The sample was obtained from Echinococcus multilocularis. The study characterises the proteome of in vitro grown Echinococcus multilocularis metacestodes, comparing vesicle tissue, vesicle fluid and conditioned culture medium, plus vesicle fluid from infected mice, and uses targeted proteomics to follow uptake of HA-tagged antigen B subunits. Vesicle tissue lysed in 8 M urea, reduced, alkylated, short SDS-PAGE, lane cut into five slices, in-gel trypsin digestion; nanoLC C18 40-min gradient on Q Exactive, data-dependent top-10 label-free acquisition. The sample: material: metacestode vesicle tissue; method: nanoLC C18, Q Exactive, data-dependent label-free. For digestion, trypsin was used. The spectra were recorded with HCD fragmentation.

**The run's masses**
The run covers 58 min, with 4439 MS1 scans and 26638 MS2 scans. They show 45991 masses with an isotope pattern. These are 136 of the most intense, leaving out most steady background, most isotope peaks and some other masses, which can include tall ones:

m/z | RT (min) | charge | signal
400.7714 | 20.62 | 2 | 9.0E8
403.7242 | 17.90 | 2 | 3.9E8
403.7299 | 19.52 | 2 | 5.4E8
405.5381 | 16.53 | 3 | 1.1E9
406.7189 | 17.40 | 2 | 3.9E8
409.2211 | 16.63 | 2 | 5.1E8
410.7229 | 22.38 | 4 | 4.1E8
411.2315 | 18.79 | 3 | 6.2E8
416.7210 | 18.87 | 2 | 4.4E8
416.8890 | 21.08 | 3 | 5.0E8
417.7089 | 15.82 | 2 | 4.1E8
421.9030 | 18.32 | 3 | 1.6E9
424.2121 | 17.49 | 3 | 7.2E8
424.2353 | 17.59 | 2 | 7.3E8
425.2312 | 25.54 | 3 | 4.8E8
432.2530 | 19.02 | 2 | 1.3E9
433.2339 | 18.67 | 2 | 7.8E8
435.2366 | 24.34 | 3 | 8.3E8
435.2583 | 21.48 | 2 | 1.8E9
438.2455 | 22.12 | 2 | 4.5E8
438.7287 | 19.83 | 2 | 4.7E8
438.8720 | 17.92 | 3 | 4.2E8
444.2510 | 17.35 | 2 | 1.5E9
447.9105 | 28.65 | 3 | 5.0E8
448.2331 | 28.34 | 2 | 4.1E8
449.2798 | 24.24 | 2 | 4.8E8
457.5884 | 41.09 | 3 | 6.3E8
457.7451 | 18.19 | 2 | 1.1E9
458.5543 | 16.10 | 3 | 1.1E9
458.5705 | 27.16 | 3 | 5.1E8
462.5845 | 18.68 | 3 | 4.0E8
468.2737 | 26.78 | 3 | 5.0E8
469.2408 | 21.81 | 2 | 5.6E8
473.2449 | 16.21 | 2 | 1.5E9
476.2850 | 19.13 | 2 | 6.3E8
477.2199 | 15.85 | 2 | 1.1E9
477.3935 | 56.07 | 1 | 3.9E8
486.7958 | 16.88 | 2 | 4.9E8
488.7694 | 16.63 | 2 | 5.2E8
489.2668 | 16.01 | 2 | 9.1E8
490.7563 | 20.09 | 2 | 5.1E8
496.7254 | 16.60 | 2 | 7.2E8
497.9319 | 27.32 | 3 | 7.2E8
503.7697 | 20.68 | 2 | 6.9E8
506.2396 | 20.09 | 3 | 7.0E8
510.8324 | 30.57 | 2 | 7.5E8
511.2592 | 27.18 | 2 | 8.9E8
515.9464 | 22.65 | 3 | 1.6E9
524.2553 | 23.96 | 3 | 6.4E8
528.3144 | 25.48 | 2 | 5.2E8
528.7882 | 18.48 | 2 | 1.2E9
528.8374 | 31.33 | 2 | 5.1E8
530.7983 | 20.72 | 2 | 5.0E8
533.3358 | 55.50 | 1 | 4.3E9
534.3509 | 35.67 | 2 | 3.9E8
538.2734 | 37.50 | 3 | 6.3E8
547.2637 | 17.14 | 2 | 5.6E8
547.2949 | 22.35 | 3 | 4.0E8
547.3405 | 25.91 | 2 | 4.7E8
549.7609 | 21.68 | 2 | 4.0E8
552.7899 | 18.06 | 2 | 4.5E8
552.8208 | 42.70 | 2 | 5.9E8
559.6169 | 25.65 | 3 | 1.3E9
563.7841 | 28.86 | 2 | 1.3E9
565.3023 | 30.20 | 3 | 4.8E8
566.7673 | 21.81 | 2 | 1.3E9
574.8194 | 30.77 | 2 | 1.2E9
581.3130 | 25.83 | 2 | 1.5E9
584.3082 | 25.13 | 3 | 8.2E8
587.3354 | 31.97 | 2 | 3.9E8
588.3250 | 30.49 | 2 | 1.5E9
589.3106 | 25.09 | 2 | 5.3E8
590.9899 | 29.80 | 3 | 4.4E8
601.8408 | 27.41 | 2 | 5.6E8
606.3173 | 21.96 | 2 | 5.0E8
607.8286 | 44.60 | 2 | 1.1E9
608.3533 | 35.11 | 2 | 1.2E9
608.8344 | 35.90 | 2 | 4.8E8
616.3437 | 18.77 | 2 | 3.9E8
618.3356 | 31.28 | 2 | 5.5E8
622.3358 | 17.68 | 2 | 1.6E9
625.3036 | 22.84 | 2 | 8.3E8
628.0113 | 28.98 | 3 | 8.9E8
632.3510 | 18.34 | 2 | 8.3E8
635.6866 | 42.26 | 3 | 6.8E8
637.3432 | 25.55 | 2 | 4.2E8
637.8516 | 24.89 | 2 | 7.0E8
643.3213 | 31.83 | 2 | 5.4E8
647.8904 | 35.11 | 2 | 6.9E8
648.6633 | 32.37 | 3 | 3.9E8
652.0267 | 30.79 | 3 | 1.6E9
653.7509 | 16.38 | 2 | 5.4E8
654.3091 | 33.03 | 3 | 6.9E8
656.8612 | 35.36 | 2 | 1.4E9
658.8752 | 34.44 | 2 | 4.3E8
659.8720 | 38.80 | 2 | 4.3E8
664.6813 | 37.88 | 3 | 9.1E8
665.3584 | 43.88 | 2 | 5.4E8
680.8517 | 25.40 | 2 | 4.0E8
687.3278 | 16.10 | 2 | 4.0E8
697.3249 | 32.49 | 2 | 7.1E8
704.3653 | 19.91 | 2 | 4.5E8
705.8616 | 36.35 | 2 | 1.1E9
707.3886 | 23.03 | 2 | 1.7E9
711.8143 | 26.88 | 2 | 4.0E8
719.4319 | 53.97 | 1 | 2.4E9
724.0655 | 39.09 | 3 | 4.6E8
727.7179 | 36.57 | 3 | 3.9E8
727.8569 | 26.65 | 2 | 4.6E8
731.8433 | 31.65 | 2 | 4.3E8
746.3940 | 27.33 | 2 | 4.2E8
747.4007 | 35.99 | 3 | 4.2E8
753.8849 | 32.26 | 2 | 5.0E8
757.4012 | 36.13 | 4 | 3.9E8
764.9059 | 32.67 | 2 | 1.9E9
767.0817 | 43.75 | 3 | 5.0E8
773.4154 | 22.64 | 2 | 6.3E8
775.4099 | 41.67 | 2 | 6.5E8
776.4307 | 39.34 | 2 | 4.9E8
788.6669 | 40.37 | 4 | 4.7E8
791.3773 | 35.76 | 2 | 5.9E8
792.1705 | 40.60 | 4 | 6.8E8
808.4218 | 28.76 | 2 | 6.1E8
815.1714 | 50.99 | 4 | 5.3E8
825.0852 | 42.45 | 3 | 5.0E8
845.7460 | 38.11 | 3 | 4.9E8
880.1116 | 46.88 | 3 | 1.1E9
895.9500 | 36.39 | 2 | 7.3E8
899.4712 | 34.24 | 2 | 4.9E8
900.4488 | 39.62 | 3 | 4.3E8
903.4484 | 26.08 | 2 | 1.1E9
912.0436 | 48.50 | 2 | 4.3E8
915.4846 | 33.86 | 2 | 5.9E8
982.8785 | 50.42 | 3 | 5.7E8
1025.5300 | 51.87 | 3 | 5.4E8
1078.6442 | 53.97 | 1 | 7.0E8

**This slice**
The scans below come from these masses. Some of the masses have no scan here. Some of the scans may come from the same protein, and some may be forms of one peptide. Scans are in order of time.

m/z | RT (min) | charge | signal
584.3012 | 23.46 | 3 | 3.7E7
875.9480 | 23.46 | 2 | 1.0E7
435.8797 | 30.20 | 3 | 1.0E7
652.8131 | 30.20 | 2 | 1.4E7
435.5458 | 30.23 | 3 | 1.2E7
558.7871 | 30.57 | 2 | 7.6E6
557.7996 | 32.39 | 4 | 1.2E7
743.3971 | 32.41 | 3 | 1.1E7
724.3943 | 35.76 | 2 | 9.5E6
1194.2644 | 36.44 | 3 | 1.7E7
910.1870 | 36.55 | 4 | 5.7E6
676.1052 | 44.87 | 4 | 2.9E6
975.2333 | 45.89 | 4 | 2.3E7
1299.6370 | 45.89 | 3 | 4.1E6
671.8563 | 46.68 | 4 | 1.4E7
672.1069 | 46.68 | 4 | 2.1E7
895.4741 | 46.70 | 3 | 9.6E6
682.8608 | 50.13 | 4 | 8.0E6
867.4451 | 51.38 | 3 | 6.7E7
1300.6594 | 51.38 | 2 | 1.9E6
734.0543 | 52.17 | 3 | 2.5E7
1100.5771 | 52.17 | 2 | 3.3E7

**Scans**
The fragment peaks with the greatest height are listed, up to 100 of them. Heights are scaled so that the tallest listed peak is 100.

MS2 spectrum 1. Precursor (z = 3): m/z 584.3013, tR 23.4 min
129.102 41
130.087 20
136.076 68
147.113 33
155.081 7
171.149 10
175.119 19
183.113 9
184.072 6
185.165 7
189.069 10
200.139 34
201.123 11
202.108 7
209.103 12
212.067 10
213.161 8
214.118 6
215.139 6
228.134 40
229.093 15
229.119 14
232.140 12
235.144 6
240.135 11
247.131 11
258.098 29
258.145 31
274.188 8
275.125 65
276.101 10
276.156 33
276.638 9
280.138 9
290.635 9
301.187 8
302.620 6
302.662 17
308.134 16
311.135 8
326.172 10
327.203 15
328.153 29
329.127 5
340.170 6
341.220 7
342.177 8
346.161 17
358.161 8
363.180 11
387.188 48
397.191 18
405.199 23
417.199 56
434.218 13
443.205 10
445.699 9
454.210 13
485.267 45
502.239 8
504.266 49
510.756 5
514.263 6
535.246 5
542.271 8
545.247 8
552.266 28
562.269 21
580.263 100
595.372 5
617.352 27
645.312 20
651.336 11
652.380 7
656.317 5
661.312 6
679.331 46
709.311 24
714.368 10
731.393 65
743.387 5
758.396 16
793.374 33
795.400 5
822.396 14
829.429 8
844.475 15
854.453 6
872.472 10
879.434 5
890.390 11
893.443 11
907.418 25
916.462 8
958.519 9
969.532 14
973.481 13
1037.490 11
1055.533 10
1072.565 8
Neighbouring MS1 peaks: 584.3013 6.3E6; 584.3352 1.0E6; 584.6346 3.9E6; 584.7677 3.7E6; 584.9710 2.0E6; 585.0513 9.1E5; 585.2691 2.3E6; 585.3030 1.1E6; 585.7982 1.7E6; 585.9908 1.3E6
Interpretation: HHAAYVNNLNIVEEK (almost certain)
From: Superoxide dismutase (A0A068Y602)
Fragment ions: [(129.102, "y1-H2O+"), (130.087, "y1-NH3+"), (136.076, "Imm-Y"), (147.113, "y1+"), (185.165, "int. IV-CO"), (200.139, "int. NL-CO"), (201.123, "int. VE-CO"), (209.103, "b4++"), (213.161, "int. IV"), (214.118, "int. VN"), (228.134, "int. NL"), (229.093, "int. NN"), (229.119, "int. VE"), (247.131, "a2+"), (258.145, "y2-H2O+"), (275.125, "b2+"), (276.156, "y2+"), (280.138, "int. HAA"), (290.635, "b5++"), (327.203, "int. NIV"), (328.153, "b3-H2O+"), (340.170, "b6++"), (341.220, "int. LNI"), (342.177, "int. NNL"), (346.161, "b3+"), (358.161, "int. VEE"), (387.188, "y3-H2O+"), (397.191, "b7++"), (405.199, "y3+"), (417.199, "b4+"), (443.205, "int. HAAY"), (445.699, "b8-NH3++"), (454.210, "b8++"), (502.239, "b9-NH3++"), (504.266, "y4+"), (510.756, "b9++"), (552.266, "a5+"), (580.263, "b5+"), (617.352, "y5+"), (651.336, "a6+"), (679.331, "b6+"), (714.368, "y6-NH3+"), (731.393, "y6+"), (793.374, "b7+"), (844.475, "y7+"), (890.390, "b8-NH3+"), (907.418, "b8+"), (958.519, "y8+"), (1055.533, "y9-NH3+"), (1072.565, "y9+")]

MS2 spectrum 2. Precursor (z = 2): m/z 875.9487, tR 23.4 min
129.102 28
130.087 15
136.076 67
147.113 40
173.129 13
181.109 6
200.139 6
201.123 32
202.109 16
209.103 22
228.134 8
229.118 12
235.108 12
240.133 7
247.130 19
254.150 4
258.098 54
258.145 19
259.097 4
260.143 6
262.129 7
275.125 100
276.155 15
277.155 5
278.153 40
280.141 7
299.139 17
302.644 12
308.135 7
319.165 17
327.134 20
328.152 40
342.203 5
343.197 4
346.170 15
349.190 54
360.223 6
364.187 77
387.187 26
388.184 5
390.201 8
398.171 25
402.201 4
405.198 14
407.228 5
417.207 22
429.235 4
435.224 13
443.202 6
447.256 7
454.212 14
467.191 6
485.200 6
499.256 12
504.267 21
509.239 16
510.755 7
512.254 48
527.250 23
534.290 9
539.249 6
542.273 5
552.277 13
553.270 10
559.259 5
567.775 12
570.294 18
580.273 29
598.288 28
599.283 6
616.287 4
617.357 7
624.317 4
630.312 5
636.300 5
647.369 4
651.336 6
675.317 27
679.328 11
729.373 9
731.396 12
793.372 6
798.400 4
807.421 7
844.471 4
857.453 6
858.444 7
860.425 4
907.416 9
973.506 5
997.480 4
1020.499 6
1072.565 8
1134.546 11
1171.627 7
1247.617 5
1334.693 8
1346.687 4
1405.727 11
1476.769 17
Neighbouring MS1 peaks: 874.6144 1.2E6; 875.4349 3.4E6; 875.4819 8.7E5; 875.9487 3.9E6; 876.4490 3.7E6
Same neutral mass as scan 1, at another charge and at about the same time. The peaks in common include that scan's y1+, y2+, y3+, y4+, y5+, y6+, y7+ and y9+.
Interpretation: HHAAYVNNLNIVEEK (almost certain)
From: Superoxide dismutase (A0A068Y602)
Fragment ions: [(129.102, "y1-H2O+"), (130.087, "y1-NH3+"), (136.076, "Imm-Y"), (147.113, "y1+"), (181.109, "int. HA-CO"), (200.139, "int. NL-CO"), (201.123, "int. VE-CO"), (209.103, "int. HA"), (228.134, "int. NL"), (229.118, "int. VE"), (235.108, "int. AY"), (247.130, "a2+"), (258.145, "y2-H2O+"), (275.125, "b2+"), (276.155, "y2+"), (280.141, "int. HAA"), (328.152, "b3-H2O+"), (342.203, "int. IVE"), (387.187, "y3-H2O+"), (388.184, "b7-H2O++"), (405.198, "y3+"), (443.202, "int. HAAY"), (454.212, "b8++"), (504.267, "y4+"), (510.755, "b9++"), (559.259, "b10-NH3++"), (567.775, "b10++"), (617.357, "y5+"), (624.317, "b11++"), (651.336, "a6+"), (679.328, "b6+"), (729.373, "b13-H2O++"), (731.396, "y6+"), (793.372, "b7+"), (807.421, "y14++"), (844.471, "y7+"), (907.416, "b8+"), (1020.499, "b9+"), (1072.565, "y9+"), (1134.546, "b10+"), (1171.627, "y10+"), (1247.617, "b11+"), (1334.693, "y11+"), (1346.687, "b12+"), (1405.727, "y12+"), (1476.769, "y13+")]

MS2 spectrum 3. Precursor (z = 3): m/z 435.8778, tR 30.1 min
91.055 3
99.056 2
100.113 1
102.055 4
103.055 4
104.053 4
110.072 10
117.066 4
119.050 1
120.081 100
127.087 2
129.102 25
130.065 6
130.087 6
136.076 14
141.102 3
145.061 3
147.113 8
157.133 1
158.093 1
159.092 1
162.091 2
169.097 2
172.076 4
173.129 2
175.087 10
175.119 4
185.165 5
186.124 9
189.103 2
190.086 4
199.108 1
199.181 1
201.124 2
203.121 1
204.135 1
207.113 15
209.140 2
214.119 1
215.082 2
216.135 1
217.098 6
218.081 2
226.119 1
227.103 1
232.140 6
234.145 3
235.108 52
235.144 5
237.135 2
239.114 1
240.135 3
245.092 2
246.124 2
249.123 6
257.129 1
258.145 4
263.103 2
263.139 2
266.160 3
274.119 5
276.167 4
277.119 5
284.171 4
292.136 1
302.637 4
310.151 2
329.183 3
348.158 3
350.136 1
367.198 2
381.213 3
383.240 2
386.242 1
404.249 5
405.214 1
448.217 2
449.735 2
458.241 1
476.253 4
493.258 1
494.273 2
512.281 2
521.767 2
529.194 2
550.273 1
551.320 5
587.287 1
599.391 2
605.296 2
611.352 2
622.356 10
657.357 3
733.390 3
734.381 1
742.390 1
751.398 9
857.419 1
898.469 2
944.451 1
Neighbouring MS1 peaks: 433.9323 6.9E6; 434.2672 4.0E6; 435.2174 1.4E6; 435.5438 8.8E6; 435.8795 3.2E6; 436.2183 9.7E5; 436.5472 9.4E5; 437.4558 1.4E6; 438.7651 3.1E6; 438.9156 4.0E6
Interpretation: DFGSFEAFKEK at M+1 (almost certain)
From: Superoxide dismutase (A0A068Y602)
Fragment ions: [(102.055, "Imm-E"), (117.066, "int. GS-CO"), (120.081, "Imm-F"), (129.102, "y1-H2O+"), (130.087, "y1-NH3+"), (145.061, "int. GS"), (147.113, "y1+"), (235.108, "a2+"), (245.092, "b2-H2O+"), (249.123, "int. FE-CO"), (258.145, "y2-H2O+"), (263.103, "b2+"), (276.167, "y4++"), (277.119, "int. FE"), (348.158, "int. FEA"), (367.198, "y6-H2O++"), (386.242, "y3-H2O+"), (404.249, "y3+"), (405.214, "int. FKE"), (449.735, "y7++"), (476.253, "int. EAFK"), (493.258, "y8++"), (521.767, "y9++"), (551.320, "y4+"), (622.356, "y5+"), (733.390, "y6-H2O+"), (734.381, "y6-NH3+"), (751.398, "y6+"), (898.469, "y7+")]

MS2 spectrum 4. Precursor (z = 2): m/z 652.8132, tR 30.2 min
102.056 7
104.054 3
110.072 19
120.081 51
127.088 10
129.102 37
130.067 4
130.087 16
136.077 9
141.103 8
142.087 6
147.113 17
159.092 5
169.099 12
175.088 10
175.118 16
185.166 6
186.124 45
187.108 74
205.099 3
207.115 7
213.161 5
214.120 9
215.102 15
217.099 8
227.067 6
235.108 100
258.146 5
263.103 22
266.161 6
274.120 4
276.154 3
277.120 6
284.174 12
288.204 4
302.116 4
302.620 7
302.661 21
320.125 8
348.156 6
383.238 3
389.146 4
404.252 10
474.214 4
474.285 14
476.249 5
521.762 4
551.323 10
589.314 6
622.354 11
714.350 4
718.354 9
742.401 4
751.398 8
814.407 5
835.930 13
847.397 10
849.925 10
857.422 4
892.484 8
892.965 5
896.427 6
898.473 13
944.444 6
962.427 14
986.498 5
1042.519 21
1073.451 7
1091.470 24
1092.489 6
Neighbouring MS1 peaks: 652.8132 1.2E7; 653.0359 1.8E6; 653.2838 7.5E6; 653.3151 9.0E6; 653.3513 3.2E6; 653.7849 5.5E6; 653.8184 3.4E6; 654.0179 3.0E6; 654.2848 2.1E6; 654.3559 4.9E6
Interpretation: DFGSFEAFKEK (almost certain)
From: Superoxide dismutase (A0A068Y602)
Fragment ions: [(102.056, "Imm-E"), (120.081, "Imm-F"), (129.102, "y1-H2O+"), (130.087, "y1-NH3+"), (147.113, "y1+"), (235.108, "a2+"), (258.146, "y2-H2O+"), (263.103, "b2+"), (276.154, "y2+"), (302.116, "b3-H2O+"), (320.125, "b3+"), (348.156, "int. FEA"), (389.146, "b4-H2O+"), (404.252, "y3+"), (476.249, "int. EAFK"), (521.762, "y9++"), (551.323, "y4+"), (622.354, "y5+"), (751.398, "y6+"), (898.473, "y7+"), (1042.519, "y9+")]
Further peaks fit a co-eluting peptide: DVEDEEDWIR [z=2] - y1+ 175.118, b2+ 215.102, y2+ 288.204, y3+ 474.285, y5+ 718.354, y6+ 847.397, y7+ 962.427, y8+ 1091.470

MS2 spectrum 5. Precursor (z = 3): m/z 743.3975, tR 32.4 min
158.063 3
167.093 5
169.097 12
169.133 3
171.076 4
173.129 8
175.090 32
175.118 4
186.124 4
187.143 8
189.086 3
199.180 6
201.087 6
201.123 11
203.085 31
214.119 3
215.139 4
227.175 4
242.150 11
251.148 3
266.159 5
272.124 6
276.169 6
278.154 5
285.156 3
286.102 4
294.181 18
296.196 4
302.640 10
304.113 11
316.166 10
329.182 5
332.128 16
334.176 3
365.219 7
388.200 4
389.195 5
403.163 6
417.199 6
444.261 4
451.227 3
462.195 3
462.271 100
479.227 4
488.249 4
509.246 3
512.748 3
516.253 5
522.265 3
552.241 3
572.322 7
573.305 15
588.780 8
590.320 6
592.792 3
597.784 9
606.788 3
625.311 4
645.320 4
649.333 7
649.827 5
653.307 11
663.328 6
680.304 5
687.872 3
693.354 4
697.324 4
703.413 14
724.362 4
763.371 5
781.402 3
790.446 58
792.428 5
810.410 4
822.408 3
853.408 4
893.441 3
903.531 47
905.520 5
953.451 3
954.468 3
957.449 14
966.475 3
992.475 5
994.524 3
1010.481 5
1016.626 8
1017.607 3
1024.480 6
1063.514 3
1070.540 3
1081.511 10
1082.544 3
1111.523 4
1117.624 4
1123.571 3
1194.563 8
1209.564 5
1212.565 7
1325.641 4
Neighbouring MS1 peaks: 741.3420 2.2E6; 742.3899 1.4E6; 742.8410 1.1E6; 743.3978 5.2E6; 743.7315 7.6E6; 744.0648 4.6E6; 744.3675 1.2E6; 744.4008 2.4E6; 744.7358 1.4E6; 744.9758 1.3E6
Interpretation: MAEALHKGDASTIISLQPAFK (almost certain)
From: Superoxide dismutase (A0A068Y602)
Fragment ions: [(169.097, "int. PA"), (171.076, "int. ST-H2O"), (173.129, "int. IS-CO"), (175.090, "a2+"), (186.124, "int. KG"), (187.143, "int. TI-CO"), (189.086, "int. ST"), (199.180, "int. II-CO"), (201.087, "int. AE"), (201.123, "int. IS"), (203.085, "b2+"), (215.139, "int. TI"), (227.175, "int. II"), (242.150, "int. LQ"), (251.148, "int. LH"), (266.159, "int. HK"), (272.124, "int. AEA"), (276.169, "y2-H2O+"), (294.181, "y2+"), (316.166, "int. PAF"), (329.182, "int. SLQ"), (332.128, "b3+"), (365.219, "y3+"), (403.163, "b4+"), (444.261, "y4-H2O+"), (451.227, "int. EALH"), (462.271, "y4+"), (512.748, "b10++"), (516.253, "b5+"), (573.305, "y5-NH3+"), (597.784, "b12-H2O++"), (606.788, "b12++"), (625.311, "a6+"), (653.307, "b6+"), (663.328, "b13++"), (703.413, "y6+"), (781.402, "b7+"), (790.446, "y7+"), (903.531, "y8+"), (953.451, "b9+"), (1024.480, "b10+"), (1111.523, "b11+"), (1194.563, "b12-H2O+"), (1212.565, "b12+"), (1325.641, "b13+")]

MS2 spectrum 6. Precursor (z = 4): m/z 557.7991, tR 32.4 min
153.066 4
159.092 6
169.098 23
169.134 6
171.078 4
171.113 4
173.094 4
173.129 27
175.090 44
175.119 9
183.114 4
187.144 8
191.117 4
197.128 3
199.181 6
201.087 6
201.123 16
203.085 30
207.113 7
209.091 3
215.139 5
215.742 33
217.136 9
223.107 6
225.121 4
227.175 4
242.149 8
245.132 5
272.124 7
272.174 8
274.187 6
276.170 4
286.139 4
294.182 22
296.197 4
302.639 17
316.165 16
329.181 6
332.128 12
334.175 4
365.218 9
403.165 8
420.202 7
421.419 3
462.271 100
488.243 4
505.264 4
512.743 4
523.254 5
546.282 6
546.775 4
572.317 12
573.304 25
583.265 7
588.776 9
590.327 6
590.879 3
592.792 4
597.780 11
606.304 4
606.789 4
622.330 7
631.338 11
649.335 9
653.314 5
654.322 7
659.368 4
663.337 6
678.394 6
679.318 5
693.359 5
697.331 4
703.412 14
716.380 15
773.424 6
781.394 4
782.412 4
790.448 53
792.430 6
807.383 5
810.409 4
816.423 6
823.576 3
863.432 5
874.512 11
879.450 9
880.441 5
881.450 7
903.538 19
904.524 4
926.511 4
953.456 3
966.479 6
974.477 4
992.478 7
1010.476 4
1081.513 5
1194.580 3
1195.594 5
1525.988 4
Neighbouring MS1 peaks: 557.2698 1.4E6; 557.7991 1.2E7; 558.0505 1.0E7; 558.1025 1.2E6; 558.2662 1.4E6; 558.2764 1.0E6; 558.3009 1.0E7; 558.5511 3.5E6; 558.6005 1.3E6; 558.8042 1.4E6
The same neutral mass as scan 5, at another charge and at about the same time. Recurring here: scan 5's b12++, b13++, y2+, y3+, y4+, y6+, y7+ and y8+.
Interpretation: MAEALHKGDASTIISLQPAFK (almost certain)
From: Superoxide dismutase (A0A068Y602)
Fragment ions: [(169.098, "int. PA"), (173.094, "int. AE-CO"), (173.129, "int. IS-CO"), (175.090, "a2+"), (183.114, "y3++"), (187.144, "int. TI-CO"), (197.128, "int. TI-H2O"), (199.181, "int. II-CO"), (201.087, "int. AE"), (201.123, "int. IS"), (203.085, "b2+"), (215.139, "int. TI"), (227.175, "int. II"), (242.149, "int. LQ"), (272.124, "int. AEA"), (276.170, "y2-H2O+"), (294.182, "y2+"), (316.165, "int. PAF"), (329.181, "int. SLQ"), (332.128, "b3+"), (365.218, "y3+"), (403.165, "b4+"), (462.271, "y4+"), (512.743, "b10++"), (573.304, "y5-NH3+"), (590.327, "y5+"), (597.780, "b12-H2O++"), (606.789, "b12++"), (653.314, "b6+"), (654.322, "b13-H2O++"), (663.337, "b13++"), (703.412, "y6+"), (773.424, "y7-NH3+"), (781.394, "b7+"), (790.448, "y7+"), (903.538, "y8+"), (904.524, "y17-H2O++"), (953.456, "b9+"), (1194.580, "b12-H2O+")]

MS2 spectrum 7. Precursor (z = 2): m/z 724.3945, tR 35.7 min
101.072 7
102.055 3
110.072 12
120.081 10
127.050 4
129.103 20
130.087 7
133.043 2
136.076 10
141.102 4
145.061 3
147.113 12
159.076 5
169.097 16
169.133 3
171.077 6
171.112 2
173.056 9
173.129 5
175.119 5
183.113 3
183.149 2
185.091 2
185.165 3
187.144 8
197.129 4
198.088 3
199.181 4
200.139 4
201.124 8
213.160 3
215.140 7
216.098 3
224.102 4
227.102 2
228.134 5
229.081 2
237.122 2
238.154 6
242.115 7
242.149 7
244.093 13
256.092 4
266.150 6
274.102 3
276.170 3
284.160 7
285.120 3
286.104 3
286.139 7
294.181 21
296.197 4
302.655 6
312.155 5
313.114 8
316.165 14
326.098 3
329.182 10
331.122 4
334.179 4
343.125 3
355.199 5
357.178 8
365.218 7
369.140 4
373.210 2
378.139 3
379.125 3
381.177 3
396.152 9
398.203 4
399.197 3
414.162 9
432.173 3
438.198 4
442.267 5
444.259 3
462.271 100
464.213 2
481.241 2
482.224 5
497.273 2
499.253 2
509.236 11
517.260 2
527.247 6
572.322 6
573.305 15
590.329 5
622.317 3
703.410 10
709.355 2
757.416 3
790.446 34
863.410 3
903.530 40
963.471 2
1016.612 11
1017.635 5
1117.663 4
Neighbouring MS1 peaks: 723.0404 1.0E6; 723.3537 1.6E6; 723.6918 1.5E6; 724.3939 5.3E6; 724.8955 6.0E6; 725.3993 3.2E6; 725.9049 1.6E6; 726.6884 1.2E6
Relative to scan 6, this peptide measures about 780.39 Da lighter. The peaks in common include that scan's y2+, y3+, y4+, y5+, y6+, y7+ and y8+.
Interpretation: GDASTIISLQPAFK (almost certain)
From: Superoxide dismutase (A0A068Y602)
Fragment ions: [(101.072, "Imm-Q"), (120.081, "Imm-F"), (129.103, "y1-H2O+"), (130.087, "y1-NH3+"), (141.102, "int. PA-CO"), (145.061, "a2+"), (147.113, "y1+"), (159.076, "int. AS"), (169.097, "int. PA"), (173.056, "b2+"), (173.129, "int. IS-CO"), (183.113, "int. IS-H2O"), (187.144, "int. TI-CO"), (197.129, "int. TI-H2O"), (201.124, "int. IS"), (215.140, "int. TI"), (216.098, "a3+"), (242.149, "int. LQ"), (244.093, "b3+"), (256.092, "int. DAS-H2O"), (274.102, "int. DAS"), (276.170, "y2-H2O+"), (294.181, "y2+"), (313.114, "b4-H2O+"), (316.165, "int. PAF"), (329.182, "int. SLQ"), (331.122, "b4+"), (365.218, "y3+"), (373.210, "int. ASTI"), (414.162, "b5-H2O+"), (432.173, "b5+"), (442.267, "int. ISLQ"), (444.259, "y4-H2O+"), (462.271, "y4+"), (527.247, "b6-H2O+"), (573.305, "y5-NH3+"), (590.329, "y5+"), (703.410, "y6+"), (790.446, "y7+"), (903.530, "y8+"), (1016.612, "y9+"), (1117.663, "y10+")]

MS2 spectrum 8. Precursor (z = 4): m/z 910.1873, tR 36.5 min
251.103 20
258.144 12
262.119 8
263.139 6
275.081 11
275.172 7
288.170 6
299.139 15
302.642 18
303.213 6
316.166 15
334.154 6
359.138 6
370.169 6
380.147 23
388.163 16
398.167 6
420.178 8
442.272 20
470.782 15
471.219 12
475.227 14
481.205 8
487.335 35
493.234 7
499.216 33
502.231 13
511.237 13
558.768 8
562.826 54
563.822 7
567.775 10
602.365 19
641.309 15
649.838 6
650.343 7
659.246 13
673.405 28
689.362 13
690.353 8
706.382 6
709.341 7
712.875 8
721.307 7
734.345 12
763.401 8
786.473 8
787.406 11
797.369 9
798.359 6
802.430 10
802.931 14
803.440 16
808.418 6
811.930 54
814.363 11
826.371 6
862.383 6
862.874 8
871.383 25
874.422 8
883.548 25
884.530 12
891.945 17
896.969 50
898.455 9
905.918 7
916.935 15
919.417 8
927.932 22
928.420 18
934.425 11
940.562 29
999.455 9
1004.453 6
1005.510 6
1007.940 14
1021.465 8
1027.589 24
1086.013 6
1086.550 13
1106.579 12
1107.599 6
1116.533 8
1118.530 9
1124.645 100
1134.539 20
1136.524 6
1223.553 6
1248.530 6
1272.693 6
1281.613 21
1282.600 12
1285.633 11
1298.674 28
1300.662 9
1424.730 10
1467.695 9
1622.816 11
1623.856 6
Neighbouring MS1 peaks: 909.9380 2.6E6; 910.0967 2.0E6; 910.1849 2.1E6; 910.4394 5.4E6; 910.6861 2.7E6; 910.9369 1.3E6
Interpretation: FNGGGHINHSIFWC[Carbamidomethyl]NLC[Carbamidomethyl]PTGGGEPSGPLADAIKR at M+1 (almost certain)
From: Superoxide dismutase (A0A068Y602)
Fragment ions: [(262.119, "b2+"), (275.081, "int. C[Carbamidomethyl]N"), (303.213, "y2+"), (334.154, "int. FW"), (359.138, "b4-NH3+"), (388.163, "int. C[Carbamidomethyl]NL"), (442.272, "y8++"), (470.782, "y9++"), (487.335, "y4+"), (499.216, "int. PTGGGE"), (502.231, "b10-H2O++"), (511.237, "b10++"), (558.768, "b11-H2O++"), (562.826, "y11++"), (567.775, "b11++"), (602.365, "y5+"), (641.309, "b12++"), (673.405, "y6+"), (712.875, "y15++"), (734.345, "b13++"), (763.401, "y16++"), (786.473, "y7+"), (797.369, "b8+"), (802.931, "y17-H2O++"), (811.930, "y17++"), (814.363, "b14++"), (862.383, "b15-H2O++"), (862.874, "b15-NH3++"), (871.383, "b15++"), (883.548, "y8+"), (891.945, "y18++"), (919.417, "b16-NH3++"), (927.932, "b16++"), (934.425, "b9+"), (940.562, "y9+"), (1005.510, "y20++"), (1007.940, "b17++"), (1021.465, "b10+"), (1027.589, "y10+"), (1107.599, "y11-NH3+"), (1116.533, "b11-H2O+"), (1124.645, "y11+"), (1134.539, "b11+"), (1248.530, "b23-NH3++"), (1281.613, "b12+"), (1424.730, "y15+"), (1467.695, "b13+")]

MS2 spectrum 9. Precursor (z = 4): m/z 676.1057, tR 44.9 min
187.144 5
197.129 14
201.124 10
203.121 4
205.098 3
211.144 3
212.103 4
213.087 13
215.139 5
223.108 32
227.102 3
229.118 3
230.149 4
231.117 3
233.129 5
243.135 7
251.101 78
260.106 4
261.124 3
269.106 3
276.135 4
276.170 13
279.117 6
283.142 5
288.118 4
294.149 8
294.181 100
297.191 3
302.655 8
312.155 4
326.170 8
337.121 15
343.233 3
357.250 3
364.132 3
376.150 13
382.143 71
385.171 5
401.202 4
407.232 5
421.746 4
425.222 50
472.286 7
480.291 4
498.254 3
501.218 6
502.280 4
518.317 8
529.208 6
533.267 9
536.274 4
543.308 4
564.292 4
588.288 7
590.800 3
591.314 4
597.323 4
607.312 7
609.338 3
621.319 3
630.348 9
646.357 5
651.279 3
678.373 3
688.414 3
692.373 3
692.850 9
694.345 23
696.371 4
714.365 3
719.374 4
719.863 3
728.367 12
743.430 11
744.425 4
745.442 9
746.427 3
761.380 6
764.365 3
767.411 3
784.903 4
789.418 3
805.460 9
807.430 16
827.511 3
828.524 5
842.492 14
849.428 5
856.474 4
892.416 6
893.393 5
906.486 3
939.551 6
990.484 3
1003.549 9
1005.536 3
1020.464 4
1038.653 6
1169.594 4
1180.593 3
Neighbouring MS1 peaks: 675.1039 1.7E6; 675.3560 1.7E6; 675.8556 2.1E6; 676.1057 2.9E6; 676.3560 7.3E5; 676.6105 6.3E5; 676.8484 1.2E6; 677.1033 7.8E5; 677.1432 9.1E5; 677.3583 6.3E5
Interpretation: KHTLPDLPYDFGALEPVISAEIM[Oxidation]K at M+1 (almost certain)
From: Superoxide dismutase (A0A068Y602)
Fragment ions: [(230.149, "y2-CH4SO+"), (294.149, "y2+"), (343.233, "y3-CH4SO+"), (407.232, "y3+"), (480.291, "b4+"), (502.280, "y9++"), (536.274, "y4+"), (590.800, "b10++"), (607.312, "y5+"), (630.348, "y6-CH4SO+"), (678.373, "y13-H2O++"), (692.373, "b6+"), (692.850, "b12++"), (694.345, "y6+"), (719.863, "b13-NH3++"), (728.367, "b13++"), (743.430, "y7-CH4SO+"), (784.903, "b14++"), (789.418, "y7-H2O+"), (805.460, "b7+"), (807.430, "y7+"), (849.428, "b15++"), (906.486, "y8+"), (939.551, "y9-CH4SO+"), (1003.549, "y9+"), (1180.593, "b10+")]

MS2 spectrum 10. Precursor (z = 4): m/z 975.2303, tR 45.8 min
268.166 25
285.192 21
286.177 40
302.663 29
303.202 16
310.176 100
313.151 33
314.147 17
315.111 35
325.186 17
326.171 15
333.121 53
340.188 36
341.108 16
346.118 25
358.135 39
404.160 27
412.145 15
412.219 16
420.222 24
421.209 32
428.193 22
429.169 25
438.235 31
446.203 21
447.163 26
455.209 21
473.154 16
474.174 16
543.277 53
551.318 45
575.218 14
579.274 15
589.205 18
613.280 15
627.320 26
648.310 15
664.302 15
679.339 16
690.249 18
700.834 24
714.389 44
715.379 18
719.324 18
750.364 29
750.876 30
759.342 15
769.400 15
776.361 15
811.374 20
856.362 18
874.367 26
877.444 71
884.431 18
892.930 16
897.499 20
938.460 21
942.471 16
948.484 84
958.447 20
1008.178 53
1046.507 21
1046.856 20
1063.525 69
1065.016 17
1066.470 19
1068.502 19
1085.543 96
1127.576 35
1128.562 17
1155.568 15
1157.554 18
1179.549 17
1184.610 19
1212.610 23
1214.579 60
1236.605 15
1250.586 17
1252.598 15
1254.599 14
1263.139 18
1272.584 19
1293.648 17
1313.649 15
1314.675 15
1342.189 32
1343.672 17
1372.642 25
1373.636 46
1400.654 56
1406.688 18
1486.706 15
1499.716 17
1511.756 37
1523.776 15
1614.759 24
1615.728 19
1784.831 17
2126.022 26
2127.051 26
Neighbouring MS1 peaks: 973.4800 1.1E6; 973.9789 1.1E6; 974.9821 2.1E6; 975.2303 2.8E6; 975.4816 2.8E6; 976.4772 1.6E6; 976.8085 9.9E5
Interpretation: IATC[Carbamidomethyl]ANQDPLEGTTGLKPLMGIDVWEHAYYLQYK at M+2 (almost certain)
From: Superoxide dismutase (A0A068Y602)
Fragment ions: [(268.166, "b3-H2O+"), (286.177, "b3+"), (310.176, "y2+"), (314.147, "int. ANQ"), (315.111, "int. ATC[Carbamidomethyl]-H2O"), (326.171, "int. DPL"), (333.121, "int. ATC[Carbamidomethyl]"), (346.118, "int. C[Carbamidomethyl]AN"), (358.135, "int. NQD"), (404.160, "int. ATC[Carbamidomethyl]A"), (420.222, "y3-H2O+"), (421.209, "y3-NH3+"), (428.193, "b4-H2O+"), (429.169, "int. ANQD"), (438.235, "y3+"), (446.203, "b4+"), (447.163, "int. TC[Carbamidomethyl]AN"), (455.209, "int. DPLE"), (474.174, "int. C[Carbamidomethyl]ANQ"), (543.277, "y8++"), (551.318, "y4+"), (613.280, "b6-H2O+"), (700.834, "y10++"), (714.389, "y5+"), (750.364, "y11++"), (759.342, "b7+"), (856.362, "b8-H2O+"), (874.367, "b8+"), (877.444, "y6+"), (884.431, "y14-NH3++"), (892.930, "y14++"), (948.484, "y7+"), (958.447, "y15++"), (1008.178, "y26+++"), (1046.507, "y27+++"), (1063.525, "y17++"), (1068.502, "y8-NH3+"), (1085.543, "y8+"), (1127.576, "y18++"), (1212.610, "y20++"), (1214.579, "y9+"), (1250.586, "b33+++"), (1263.139, "y21++"), (1313.649, "y22++"), (1342.189, "y23++"), (1400.654, "y10+"), (1406.688, "y24++"), (1499.716, "y11+"), (1511.756, "y26++"), (1614.759, "y12+"), (1784.831, "y14+"), (2126.022, "y17+")]

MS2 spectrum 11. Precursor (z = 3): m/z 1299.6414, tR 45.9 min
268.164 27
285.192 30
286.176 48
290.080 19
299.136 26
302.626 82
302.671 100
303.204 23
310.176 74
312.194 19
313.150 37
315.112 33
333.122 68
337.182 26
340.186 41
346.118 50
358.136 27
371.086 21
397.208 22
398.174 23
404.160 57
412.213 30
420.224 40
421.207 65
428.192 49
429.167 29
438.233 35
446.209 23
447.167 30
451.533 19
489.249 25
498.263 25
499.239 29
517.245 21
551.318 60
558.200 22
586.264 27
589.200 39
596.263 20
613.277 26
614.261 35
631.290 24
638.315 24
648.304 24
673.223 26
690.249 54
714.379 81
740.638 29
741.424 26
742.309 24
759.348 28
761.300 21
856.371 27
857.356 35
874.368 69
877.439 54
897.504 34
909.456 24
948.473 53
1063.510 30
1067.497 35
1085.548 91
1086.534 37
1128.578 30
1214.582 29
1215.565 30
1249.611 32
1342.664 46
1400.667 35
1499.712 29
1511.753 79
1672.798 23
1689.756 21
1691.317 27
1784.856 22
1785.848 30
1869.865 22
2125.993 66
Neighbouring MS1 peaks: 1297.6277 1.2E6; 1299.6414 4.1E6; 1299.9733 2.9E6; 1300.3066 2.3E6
Interpretation: IATC[Carbamidomethyl]ANQDPLEGTTGLKPLMGIDVWEHAYYLQYK at M+1 (almost certain)
From: Superoxide dismutase (A0A068Y602)
Fragment ions: [(268.164, "b3-H2O+"), (286.176, "b3+"), (310.176, "y2+"), (315.112, "int. ATC[Carbamidomethyl]-H2O"), (333.122, "int. ATC[Carbamidomethyl]"), (340.186, "int. PLE"), (346.118, "int. C[Carbamidomethyl]AN"), (358.136, "int. NQD"), (397.208, "int. PLEG"), (404.160, "int. ATC[Carbamidomethyl]A"), (420.224, "y3-H2O+"), (421.207, "y3-NH3+"), (428.192, "b4-H2O+"), (438.233, "y3+"), (446.209, "b4+"), (447.167, "int. TC[Carbamidomethyl]AN"), (489.249, "a5+"), (499.239, "b5-H2O+"), (517.245, "b5+"), (551.318, "y4+"), (613.277, "b6-H2O+"), (614.261, "b6-NH3+"), (631.290, "b6+"), (714.379, "y5+"), (742.309, "b7-NH3+"), (759.348, "b7+"), (856.371, "b8-H2O+"), (857.356, "b8-NH3+"), (874.368, "b8+"), (877.439, "y6+"), (948.473, "y7+"), (1063.510, "y17++"), (1067.497, "b10-NH3+"), (1085.548, "y8+"), (1214.582, "y9+"), (1400.667, "y10+"), (1499.712, "y11+"), (1511.753, "y26++"), (1784.856, "y14+"), (1785.848, "y14+ 13C")]

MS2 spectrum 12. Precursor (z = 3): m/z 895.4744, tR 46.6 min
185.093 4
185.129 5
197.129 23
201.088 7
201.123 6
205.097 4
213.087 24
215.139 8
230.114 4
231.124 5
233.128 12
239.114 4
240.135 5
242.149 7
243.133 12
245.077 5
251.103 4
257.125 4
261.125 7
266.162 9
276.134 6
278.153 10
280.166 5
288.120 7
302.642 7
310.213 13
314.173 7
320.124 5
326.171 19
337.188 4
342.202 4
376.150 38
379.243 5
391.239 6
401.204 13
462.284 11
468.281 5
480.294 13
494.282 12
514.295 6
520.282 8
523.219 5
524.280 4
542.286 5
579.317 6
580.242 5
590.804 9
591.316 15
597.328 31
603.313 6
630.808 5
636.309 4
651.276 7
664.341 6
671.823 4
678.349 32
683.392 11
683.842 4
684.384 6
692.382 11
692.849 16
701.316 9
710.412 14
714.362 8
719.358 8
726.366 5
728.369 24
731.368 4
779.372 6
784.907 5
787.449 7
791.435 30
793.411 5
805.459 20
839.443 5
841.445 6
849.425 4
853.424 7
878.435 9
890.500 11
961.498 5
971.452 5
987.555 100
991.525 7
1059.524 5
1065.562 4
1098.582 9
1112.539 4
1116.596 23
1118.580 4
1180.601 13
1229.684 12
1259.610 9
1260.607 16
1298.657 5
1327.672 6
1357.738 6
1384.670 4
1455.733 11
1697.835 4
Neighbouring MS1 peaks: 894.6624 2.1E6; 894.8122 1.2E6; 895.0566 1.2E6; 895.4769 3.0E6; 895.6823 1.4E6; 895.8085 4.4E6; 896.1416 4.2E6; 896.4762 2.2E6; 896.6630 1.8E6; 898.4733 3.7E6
Interpretation: KHTLPDLPYDFGALEPVISAEIMK (almost certain)
From: Superoxide dismutase (A0A068Y602)
Fragment ions: [(185.093, "int. PD-CO"), (185.129, "int. AL"), (197.129, "int. PV"), (201.088, "int. AE"), (201.123, "int. IS"), (205.097, "int. FG"), (213.087, "int. PD"), (215.139, "int. TL"), (239.114, "int. HT"), (242.149, "int. GAL"), (243.133, "int. LE"), (261.125, "y2-NH3+"), (266.162, "b2+"), (276.134, "int. FGA"), (278.153, "y2+"), (288.120, "int. SAE"), (310.213, "int. PVI"), (314.173, "int. ALE"), (320.124, "int. DFG"), (326.171, "int. LPD"), (376.150, "int. PYD"), (391.239, "y3+"), (401.204, "int. ISAE"), (462.284, "b4-H2O+"), (468.281, "int. PVISA"), (480.294, "b4+"), (494.282, "y9++"), (520.282, "y4+"), (523.219, "int. PYDF"), (524.280, "b9-H2O++"), (580.242, "int. PYDFG"), (590.804, "b10++"), (591.316, "y5+"), (597.328, "int. PVISAE"), (651.276, "int. PYDFGA"), (664.341, "b11++"), (678.349, "y6+"), (683.842, "b12-H2O++"), (692.382, "b6+"), (692.849, "b12++"), (701.316, "int. PDLPYD"), (719.358, "b13-H2O++"), (728.369, "b13++"), (784.907, "b14++"), (787.449, "b7-H2O+"), (791.435, "y7+"), (805.459, "b7+"), (849.425, "b15++"), (890.500, "y8+"), (987.555, "y9+"), (1065.562, "b9+"), (1098.582, "y10-H2O+"), (1116.596, "y10+"), (1180.601, "b10+"), (1229.684, "y11+"), (1327.672, "b11+"), (1357.738, "y13+"), (1455.733, "b13+"), (1697.835, "b15+")]

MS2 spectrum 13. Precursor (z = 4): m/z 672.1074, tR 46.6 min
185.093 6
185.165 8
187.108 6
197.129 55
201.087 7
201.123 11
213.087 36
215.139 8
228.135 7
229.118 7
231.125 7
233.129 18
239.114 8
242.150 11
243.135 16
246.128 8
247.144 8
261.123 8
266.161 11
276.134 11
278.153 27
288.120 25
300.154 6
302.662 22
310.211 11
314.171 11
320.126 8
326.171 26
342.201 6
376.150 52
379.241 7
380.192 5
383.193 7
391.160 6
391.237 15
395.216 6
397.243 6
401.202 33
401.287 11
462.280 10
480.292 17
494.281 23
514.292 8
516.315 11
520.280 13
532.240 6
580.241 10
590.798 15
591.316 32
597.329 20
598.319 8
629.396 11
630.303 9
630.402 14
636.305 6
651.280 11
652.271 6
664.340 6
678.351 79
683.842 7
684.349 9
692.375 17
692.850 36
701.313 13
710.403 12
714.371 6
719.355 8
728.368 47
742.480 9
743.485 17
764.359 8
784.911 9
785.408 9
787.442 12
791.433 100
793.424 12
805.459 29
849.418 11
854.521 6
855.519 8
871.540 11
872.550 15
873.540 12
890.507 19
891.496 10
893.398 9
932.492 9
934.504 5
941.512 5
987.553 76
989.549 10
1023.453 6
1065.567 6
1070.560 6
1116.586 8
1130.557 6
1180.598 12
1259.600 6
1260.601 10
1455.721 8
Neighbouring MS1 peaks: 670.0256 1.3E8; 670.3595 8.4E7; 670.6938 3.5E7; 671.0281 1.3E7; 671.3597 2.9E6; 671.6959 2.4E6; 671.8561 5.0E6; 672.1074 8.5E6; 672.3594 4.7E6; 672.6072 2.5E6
Interpretation: KHTLPDLPYDFGALEPVISAEIMK at M+1 (almost certain)
From: Superoxide dismutase (A0A068Y602)
Fragment ions: [(185.093, "int. PD-CO"), (197.129, "int. PV"), (201.087, "int. AE"), (201.123, "int. IS"), (213.087, "int. PD"), (215.139, "int. TL"), (229.118, "int. DL"), (239.114, "int. HT"), (242.150, "int. GAL"), (243.135, "int. LE"), (261.123, "y2-NH3+"), (266.161, "b2+"), (276.134, "int. FGA"), (278.153, "y2+"), (288.120, "int. SAE"), (310.211, "int. PVI"), (314.171, "int. ALE"), (320.126, "int. DFG"), (326.171, "int. LPD"), (376.150, "int. PYD"), (391.160, "int. DFGA"), (391.237, "y3+"), (397.243, "int. PVIS"), (401.202, "int. ISAE"), (462.280, "b4-H2O+"), (480.292, "b4+"), (494.281, "y9++"), (520.280, "y4+"), (580.241, "int. PYDFG"), (590.798, "b10++"), (591.316, "y5+"), (651.280, "int. PYDFGA"), (664.340, "b11++"), (678.351, "y6+"), (683.842, "b12-H2O++"), (684.349, "b12-H2O++ 13C"), (692.375, "b6+"), (692.850, "b12++"), (701.313, "int. PDLPYD"), (719.355, "b13-H2O++"), (728.368, "b13++"), (784.911, "b14++"), (785.408, "b14++ 13C"), (787.442, "b7-H2O+"), (791.433, "y7+"), (805.459, "b7+"), (849.418, "b15++"), (890.507, "y8+"), (987.553, "y9+"), (1065.567, "b9+"), (1116.586, "y10+"), (1180.598, "b10+"), (1455.721, "b13+")]

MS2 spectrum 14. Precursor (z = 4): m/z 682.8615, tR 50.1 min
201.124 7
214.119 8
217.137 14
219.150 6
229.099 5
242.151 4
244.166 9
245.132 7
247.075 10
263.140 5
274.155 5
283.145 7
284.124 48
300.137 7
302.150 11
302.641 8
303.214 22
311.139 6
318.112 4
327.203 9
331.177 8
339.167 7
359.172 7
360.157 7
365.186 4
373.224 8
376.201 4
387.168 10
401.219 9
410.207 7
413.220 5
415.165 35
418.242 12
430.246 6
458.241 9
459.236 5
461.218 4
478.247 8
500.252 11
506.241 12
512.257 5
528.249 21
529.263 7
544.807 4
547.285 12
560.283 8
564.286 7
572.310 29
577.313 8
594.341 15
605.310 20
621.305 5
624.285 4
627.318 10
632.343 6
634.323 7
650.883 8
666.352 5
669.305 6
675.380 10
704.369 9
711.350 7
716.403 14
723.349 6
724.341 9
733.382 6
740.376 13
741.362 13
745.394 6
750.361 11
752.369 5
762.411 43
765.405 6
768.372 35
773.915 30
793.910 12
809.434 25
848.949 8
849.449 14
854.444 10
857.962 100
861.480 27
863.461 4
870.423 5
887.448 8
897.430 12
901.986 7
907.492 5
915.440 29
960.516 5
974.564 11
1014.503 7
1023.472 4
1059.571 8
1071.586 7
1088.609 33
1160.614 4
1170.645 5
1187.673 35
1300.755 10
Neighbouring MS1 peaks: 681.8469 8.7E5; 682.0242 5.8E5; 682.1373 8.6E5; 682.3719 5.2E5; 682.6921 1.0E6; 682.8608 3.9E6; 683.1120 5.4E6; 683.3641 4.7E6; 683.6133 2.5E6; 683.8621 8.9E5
Interpretation: FGPGFVYFVPADMIVNLVSKEDRK (almost certain)
From: Probable mannose-6-phosphate isomerase (PMIH, Q9GP38)
Fragment ions: [(214.119, "int. VN"), (217.137, "int. MI-CO"), (245.132, "int. MI"), (247.075, "int. DM"), (263.140, "int. VY"), (274.155, "a3+"), (283.145, "int. YF-CO"), (284.124, "int. PAD"), (302.150, "b3+"), (303.214, "y2+"), (311.139, "int. YF"), (318.112, "int. ADM"), (327.203, "int. IVN"), (331.177, "a4+"), (359.172, "b4+"), (360.157, "int. DMI"), (401.219, "y3-NH3+"), (410.207, "int. FVY"), (415.165, "int. PADM"), (418.242, "y3+"), (458.241, "int. MIVN"), (478.247, "a5+"), (506.241, "b5+"), (528.249, "int. PADMI"), (544.807, "y9++"), (547.285, "y4+"), (564.286, "int. PGFVY"), (572.310, "y15+++"), (577.313, "a6+"), (594.341, "y10++"), (605.310, "b6+"), (627.318, "int. PADMIV"), (650.883, "y11++"), (675.380, "y5+"), (711.350, "int. PGFVYF"), (716.403, "y12++"), (740.376, "a7+"), (750.361, "b7-H2O+"), (762.411, "y6+"), (765.405, "y13-NH3++"), (768.372, "b7+"), (773.915, "y13++"), (809.434, "y14++"), (848.949, "y15-H2O++"), (849.449, "y15-NH3++"), (857.962, "y15++"), (861.480, "y7+"), (887.448, "a8+"), (897.430, "b8-H2O+"), (907.492, "y16++"), (915.440, "b8+"), (974.564, "y8+"), (1014.503, "b9+"), (1071.586, "y9-NH3+"), (1088.609, "y9+"), (1170.645, "y10-NH3+"), (1187.673, "y10+"), (1300.755, "y11+")]

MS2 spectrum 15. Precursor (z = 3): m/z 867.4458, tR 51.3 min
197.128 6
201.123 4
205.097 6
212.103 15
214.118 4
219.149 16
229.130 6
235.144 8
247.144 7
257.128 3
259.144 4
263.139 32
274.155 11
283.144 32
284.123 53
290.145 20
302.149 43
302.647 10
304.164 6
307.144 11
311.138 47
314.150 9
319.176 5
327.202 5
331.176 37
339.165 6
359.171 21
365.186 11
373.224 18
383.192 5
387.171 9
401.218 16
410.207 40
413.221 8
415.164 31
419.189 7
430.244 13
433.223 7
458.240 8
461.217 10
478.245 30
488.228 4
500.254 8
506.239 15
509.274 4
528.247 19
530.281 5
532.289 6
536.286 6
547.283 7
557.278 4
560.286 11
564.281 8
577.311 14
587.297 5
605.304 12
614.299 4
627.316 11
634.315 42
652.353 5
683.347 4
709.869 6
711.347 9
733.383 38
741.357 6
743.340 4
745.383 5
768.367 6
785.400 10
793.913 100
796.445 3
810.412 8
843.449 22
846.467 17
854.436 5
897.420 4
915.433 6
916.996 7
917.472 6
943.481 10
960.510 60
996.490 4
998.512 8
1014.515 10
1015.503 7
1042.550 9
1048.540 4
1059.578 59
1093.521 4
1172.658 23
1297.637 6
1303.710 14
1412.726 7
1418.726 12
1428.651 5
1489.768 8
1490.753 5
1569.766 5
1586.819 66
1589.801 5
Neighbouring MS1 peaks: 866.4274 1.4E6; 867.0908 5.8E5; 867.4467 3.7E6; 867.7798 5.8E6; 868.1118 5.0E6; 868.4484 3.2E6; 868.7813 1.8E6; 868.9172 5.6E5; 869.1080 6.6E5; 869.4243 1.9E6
Compared with scan 14, this peptide measures about 128.10 Da lighter. Shared peaks include scan 14's b3+, b4+, b5+, b6+, b7+, b8+ and b9+. Shifted by that mass: that scan's y3+ to 290.145 (y2+ here), y4+ to 419.189 (y3+ here), y5+ to 547.283 (y4+ here), y6+ to 634.315 (y5+ here), y7+ to 733.383 (y6+ here).
Interpretation: FGPGFVYFVPADMIVNLVSKEDR (almost certain)
From: Probable mannose-6-phosphate isomerase (PMIH, Q9GP38)
Fragment ions: [(197.128, "int. VP"), (205.097, "b2+"), (212.103, "int. GPG"), (214.118, "int. VN"), (219.149, "int. FV-CO"), (235.144, "int. VY-CO"), (247.144, "int. FV"), (263.139, "int. VY"), (274.155, "a3+"), (283.144, "int. YF-CO"), (284.123, "int. PAD"), (290.145, "y2+"), (302.149, "b3+"), (304.164, "int. GFV"), (311.138, "int. YF"), (327.202, "int. IVN"), (331.176, "a4+"), (359.171, "b4+"), (383.192, "int. VPAD"), (401.218, "int. PGFV"), (410.207, "int. FVY"), (415.164, "int. PADM"), (419.189, "y3+"), (458.240, "int. MIVN"), (478.245, "a5+"), (488.228, "b5-H2O+"), (506.239, "b5+"), (509.274, "int. VYFV"), (528.247, "int. PADMI"), (547.283, "y4+"), (557.278, "int. FVYF"), (564.281, "int. PGFVY"), (577.311, "a6+"), (587.297, "b6-H2O+"), (605.304, "b6+"), (627.316, "int. PADMIV"), (634.315, "y5+"), (652.353, "y11++"), (709.869, "y12++"), (711.347, "int. PGFVYF"), (733.383, "y6+"), (745.383, "y13++"), (768.367, "b7+"), (785.400, "y14-NH3++"), (793.913, "y14++"), (843.449, "y15++"), (846.467, "y7+"), (897.420, "b8-H2O+"), (915.433, "b8+"), (943.481, "y8-NH3+"), (960.510, "y8+"), (996.490, "b9-H2O+"), (998.512, "y17++"), (1014.515, "b9+"), (1042.550, "y9-NH3+"), (1059.578, "y9+"), (1172.658, "y10+"), (1303.710, "y11+"), (1418.726, "y12+"), (1428.651, "b13+"), (1489.768, "y13+"), (1586.819, "y14+")]

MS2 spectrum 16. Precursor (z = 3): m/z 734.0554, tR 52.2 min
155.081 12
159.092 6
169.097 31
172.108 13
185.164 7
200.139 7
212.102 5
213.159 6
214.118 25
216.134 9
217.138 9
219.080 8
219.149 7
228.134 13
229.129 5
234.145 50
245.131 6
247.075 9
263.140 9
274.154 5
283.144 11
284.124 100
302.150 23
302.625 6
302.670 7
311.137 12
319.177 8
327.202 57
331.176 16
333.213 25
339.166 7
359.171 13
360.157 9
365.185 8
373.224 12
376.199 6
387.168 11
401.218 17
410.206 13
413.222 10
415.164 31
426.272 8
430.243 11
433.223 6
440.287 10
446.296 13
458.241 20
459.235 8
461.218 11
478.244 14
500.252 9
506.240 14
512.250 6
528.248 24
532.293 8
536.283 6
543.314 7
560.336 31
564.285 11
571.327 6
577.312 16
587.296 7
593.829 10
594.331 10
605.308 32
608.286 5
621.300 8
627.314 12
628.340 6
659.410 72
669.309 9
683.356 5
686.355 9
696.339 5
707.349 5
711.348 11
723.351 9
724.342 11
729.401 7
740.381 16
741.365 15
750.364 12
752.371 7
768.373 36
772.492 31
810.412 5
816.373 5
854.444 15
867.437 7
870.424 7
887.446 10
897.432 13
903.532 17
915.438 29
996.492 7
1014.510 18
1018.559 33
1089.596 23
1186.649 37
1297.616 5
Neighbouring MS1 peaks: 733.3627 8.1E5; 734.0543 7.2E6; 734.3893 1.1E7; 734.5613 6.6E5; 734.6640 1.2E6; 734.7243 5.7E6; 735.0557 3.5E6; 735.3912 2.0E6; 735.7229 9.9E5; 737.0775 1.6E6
Relative to scan 15, this peptide measures about 400.17 Da lighter. Recurring here: that scan's b3+, b4+, b5+, b6+, b7+, b8+ and b9+. Shifted by that mass: scan 15's y5+ to 234.145 (y2+ here), y6+ to 333.213 (y3+ here), y7+ to 446.296 (y4+ here), y8+ to 560.336 (y5+ here), y9+ to 659.410 (y6+ here).
Interpretation: FGPGFVYFVPADMIVNLVSK (almost certain)
From: Probable mannose-6-phosphate isomerase (PMIH, Q9GP38)
Fragment ions: [(212.102, "int. GPG"), (216.134, "y2-H2O+"), (234.145, "y2+"), (274.154, "a3+"), (284.124, "int. PAD"), (302.150, "b3+"), (327.202, "int. IVN"), (331.176, "a4+"), (333.213, "y3+"), (359.171, "b4+"), (360.157, "int. DMI"), (401.218, "int. PGFV"), (410.206, "int. FVY"), (415.164, "int. PADM"), (426.272, "int. VNLV"), (440.287, "int. IVNL"), (446.296, "y4+"), (458.241, "int. MIVN"), (478.244, "a5+"), (506.240, "b5+"), (528.248, "int. PADMI"), (543.314, "y5-NH3+"), (560.336, "y5+"), (564.285, "int. PGFVY"), (577.312, "a6+"), (587.296, "b6-H2O+"), (593.829, "y11++"), (594.331, "y11++ 13C"), (605.308, "b6+"), (627.314, "int. PADMIV"), (659.410, "y6+"), (711.348, "int. PGFVYF"), (740.381, "a7+"), (750.364, "b7-H2O+"), (768.373, "b7+"), (772.492, "y7+"), (887.446, "a8+"), (897.432, "b8-H2O+"), (903.532, "y8+"), (915.438, "b8+"), (996.492, "b9-H2O+"), (1014.510, "b9+"), (1018.559, "y9+"), (1089.596, "y10+"), (1186.649, "y11+"), (1297.616, "b12+")]

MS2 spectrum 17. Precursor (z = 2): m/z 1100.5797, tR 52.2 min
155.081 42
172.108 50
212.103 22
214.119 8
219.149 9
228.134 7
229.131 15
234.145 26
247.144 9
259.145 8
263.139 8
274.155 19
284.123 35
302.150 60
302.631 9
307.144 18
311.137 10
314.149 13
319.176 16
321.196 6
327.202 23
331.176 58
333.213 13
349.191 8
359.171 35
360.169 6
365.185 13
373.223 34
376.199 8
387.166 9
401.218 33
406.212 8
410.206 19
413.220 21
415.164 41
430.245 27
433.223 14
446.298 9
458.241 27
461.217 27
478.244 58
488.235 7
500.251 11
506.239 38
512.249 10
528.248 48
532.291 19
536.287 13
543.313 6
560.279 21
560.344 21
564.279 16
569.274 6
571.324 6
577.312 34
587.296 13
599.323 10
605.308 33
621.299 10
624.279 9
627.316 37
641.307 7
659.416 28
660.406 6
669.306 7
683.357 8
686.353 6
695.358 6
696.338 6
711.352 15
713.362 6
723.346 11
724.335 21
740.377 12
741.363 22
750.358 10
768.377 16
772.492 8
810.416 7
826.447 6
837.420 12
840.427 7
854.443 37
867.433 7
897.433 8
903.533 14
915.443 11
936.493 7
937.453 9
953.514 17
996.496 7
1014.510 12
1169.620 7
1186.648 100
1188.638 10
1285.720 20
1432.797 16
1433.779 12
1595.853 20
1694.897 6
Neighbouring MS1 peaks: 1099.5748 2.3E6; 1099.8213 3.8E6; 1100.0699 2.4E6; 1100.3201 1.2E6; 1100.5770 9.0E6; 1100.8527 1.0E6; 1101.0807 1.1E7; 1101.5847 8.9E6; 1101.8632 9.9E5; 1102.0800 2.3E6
Same neutral mass as scan 16, at another charge and at about the same time. Shared peaks include that scan's b9+, y2+, y3+, y4+, y5+, y7+, y8+ and y11+.
Interpretation: FGPGFVYFVPADMIVNLVSK (almost certain)
From: Probable mannose-6-phosphate isomerase (PMIH, Q9GP38)
Fragment ions: [(212.103, "int. GPG"), (234.145, "y2+"), (274.155, "a3+"), (284.123, "int. PAD"), (302.150, "b3+"), (327.202, "int. IVN"), (331.176, "a4+"), (333.213, "y3+"), (359.171, "b4+"), (401.218, "int. PGFV"), (410.206, "int. FVY"), (415.164, "int. PADM"), (446.298, "y4+"), (458.241, "int. MIVN"), (478.244, "a5+"), (488.235, "b5-H2O+"), (506.239, "b5+"), (528.248, "int. PADMI"), (543.313, "y5-NH3+"), (560.344, "y5+"), (564.279, "int. PGFVY"), (577.312, "a6+"), (587.296, "b6-H2O+"), (605.308, "b6+"), (627.316, "int. PADMIV"), (711.352, "int. PGFVYF"), (740.377, "a7+"), (750.358, "b7-H2O+"), (768.377, "b7+"), (772.492, "y7+"), (897.433, "b8-H2O+"), (903.533, "y8+"), (915.443, "b8+"), (996.496, "b9-H2O+"), (1014.510, "b9+"), (1169.620, "y11-NH3+"), (1186.648, "y11+"), (1285.720, "y12+"), (1432.797, "y13+"), (1595.853, "y14+")]

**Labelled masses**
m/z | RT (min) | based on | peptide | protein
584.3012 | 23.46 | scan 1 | HHAAYVNNLNIVEEK | Superoxide dismutase (A0A068Y602)
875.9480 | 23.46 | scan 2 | HHAAYVNNLNIVEEK | Superoxide dismutase (A0A068Y602)
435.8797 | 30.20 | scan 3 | DFGSFEAFKEK at M+1 | Superoxide dismutase (A0A068Y602)
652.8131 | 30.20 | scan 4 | DFGSFEAFKEK | Superoxide dismutase (A0A068Y602)
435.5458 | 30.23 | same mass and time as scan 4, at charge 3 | DFGSFEAFKEK | Superoxide dismutase (A0A068Y602)
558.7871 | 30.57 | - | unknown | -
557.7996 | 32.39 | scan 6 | MAEALHKGDASTIISLQPAFK | Superoxide dismutase (A0A068Y602)
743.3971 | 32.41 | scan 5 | MAEALHKGDASTIISLQPAFK | Superoxide dismutase (A0A068Y602)
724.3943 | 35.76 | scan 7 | GDASTIISLQPAFK | Superoxide dismutase (A0A068Y602)
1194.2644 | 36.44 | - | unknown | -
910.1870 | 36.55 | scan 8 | FNGGGHINHSIFWC[Carbamidomethyl]NLC[Carbamidomethyl]PTGGGEPSGPLADAIKR at M+1 | Superoxide dismutase (A0A068Y602)
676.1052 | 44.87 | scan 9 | KHTLPDLPYDFGALEPVISAEIM[Oxidation]K at M+1 | Superoxide dismutase (A0A068Y602)
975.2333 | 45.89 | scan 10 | IATC[Carbamidomethyl]ANQDPLEGTTGLKPLMGIDVWEHAYYLQYK at M+2 | Superoxide dismutase (A0A068Y602)
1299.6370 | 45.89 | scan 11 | IATC[Carbamidomethyl]ANQDPLEGTTGLKPLMGIDVWEHAYYLQYK at M+1 | Superoxide dismutase (A0A068Y602)
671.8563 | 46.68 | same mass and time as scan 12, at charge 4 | KHTLPDLPYDFGALEPVISAEIMK | Superoxide dismutase (A0A068Y602)
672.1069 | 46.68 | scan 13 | KHTLPDLPYDFGALEPVISAEIMK at M+1 | Superoxide dismutase (A0A068Y602)
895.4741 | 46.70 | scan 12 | KHTLPDLPYDFGALEPVISAEIMK | Superoxide dismutase (A0A068Y602)
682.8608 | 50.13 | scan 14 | FGPGFVYFVPADMIVNLVSKEDRK | PMIH
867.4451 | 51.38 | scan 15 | FGPGFVYFVPADMIVNLVSKEDR | PMIH
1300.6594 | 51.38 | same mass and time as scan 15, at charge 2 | FGPGFVYFVPADMIVNLVSKEDR | PMIH
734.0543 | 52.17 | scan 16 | FGPGFVYFVPADMIVNLVSK | PMIH
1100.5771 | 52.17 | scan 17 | FGPGFVYFVPADMIVNLVSK | PMIH

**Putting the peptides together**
- Scans 1, 2, 3, 4, 5, 6, 7, 8, 9, 10, 11, 12 and 13: 7 peptides of Superoxide dismutase (A0A068Y602). These scans cover residues 25-48, 54-134 and 161-194 of its 221 residues.
- Scans 14, 15, 16 and 17: 3 peptides of Probable mannose-6-phosphate isomerase (PMIH, Q9GP38). These scans cover residues 397-420 of its 433 residues.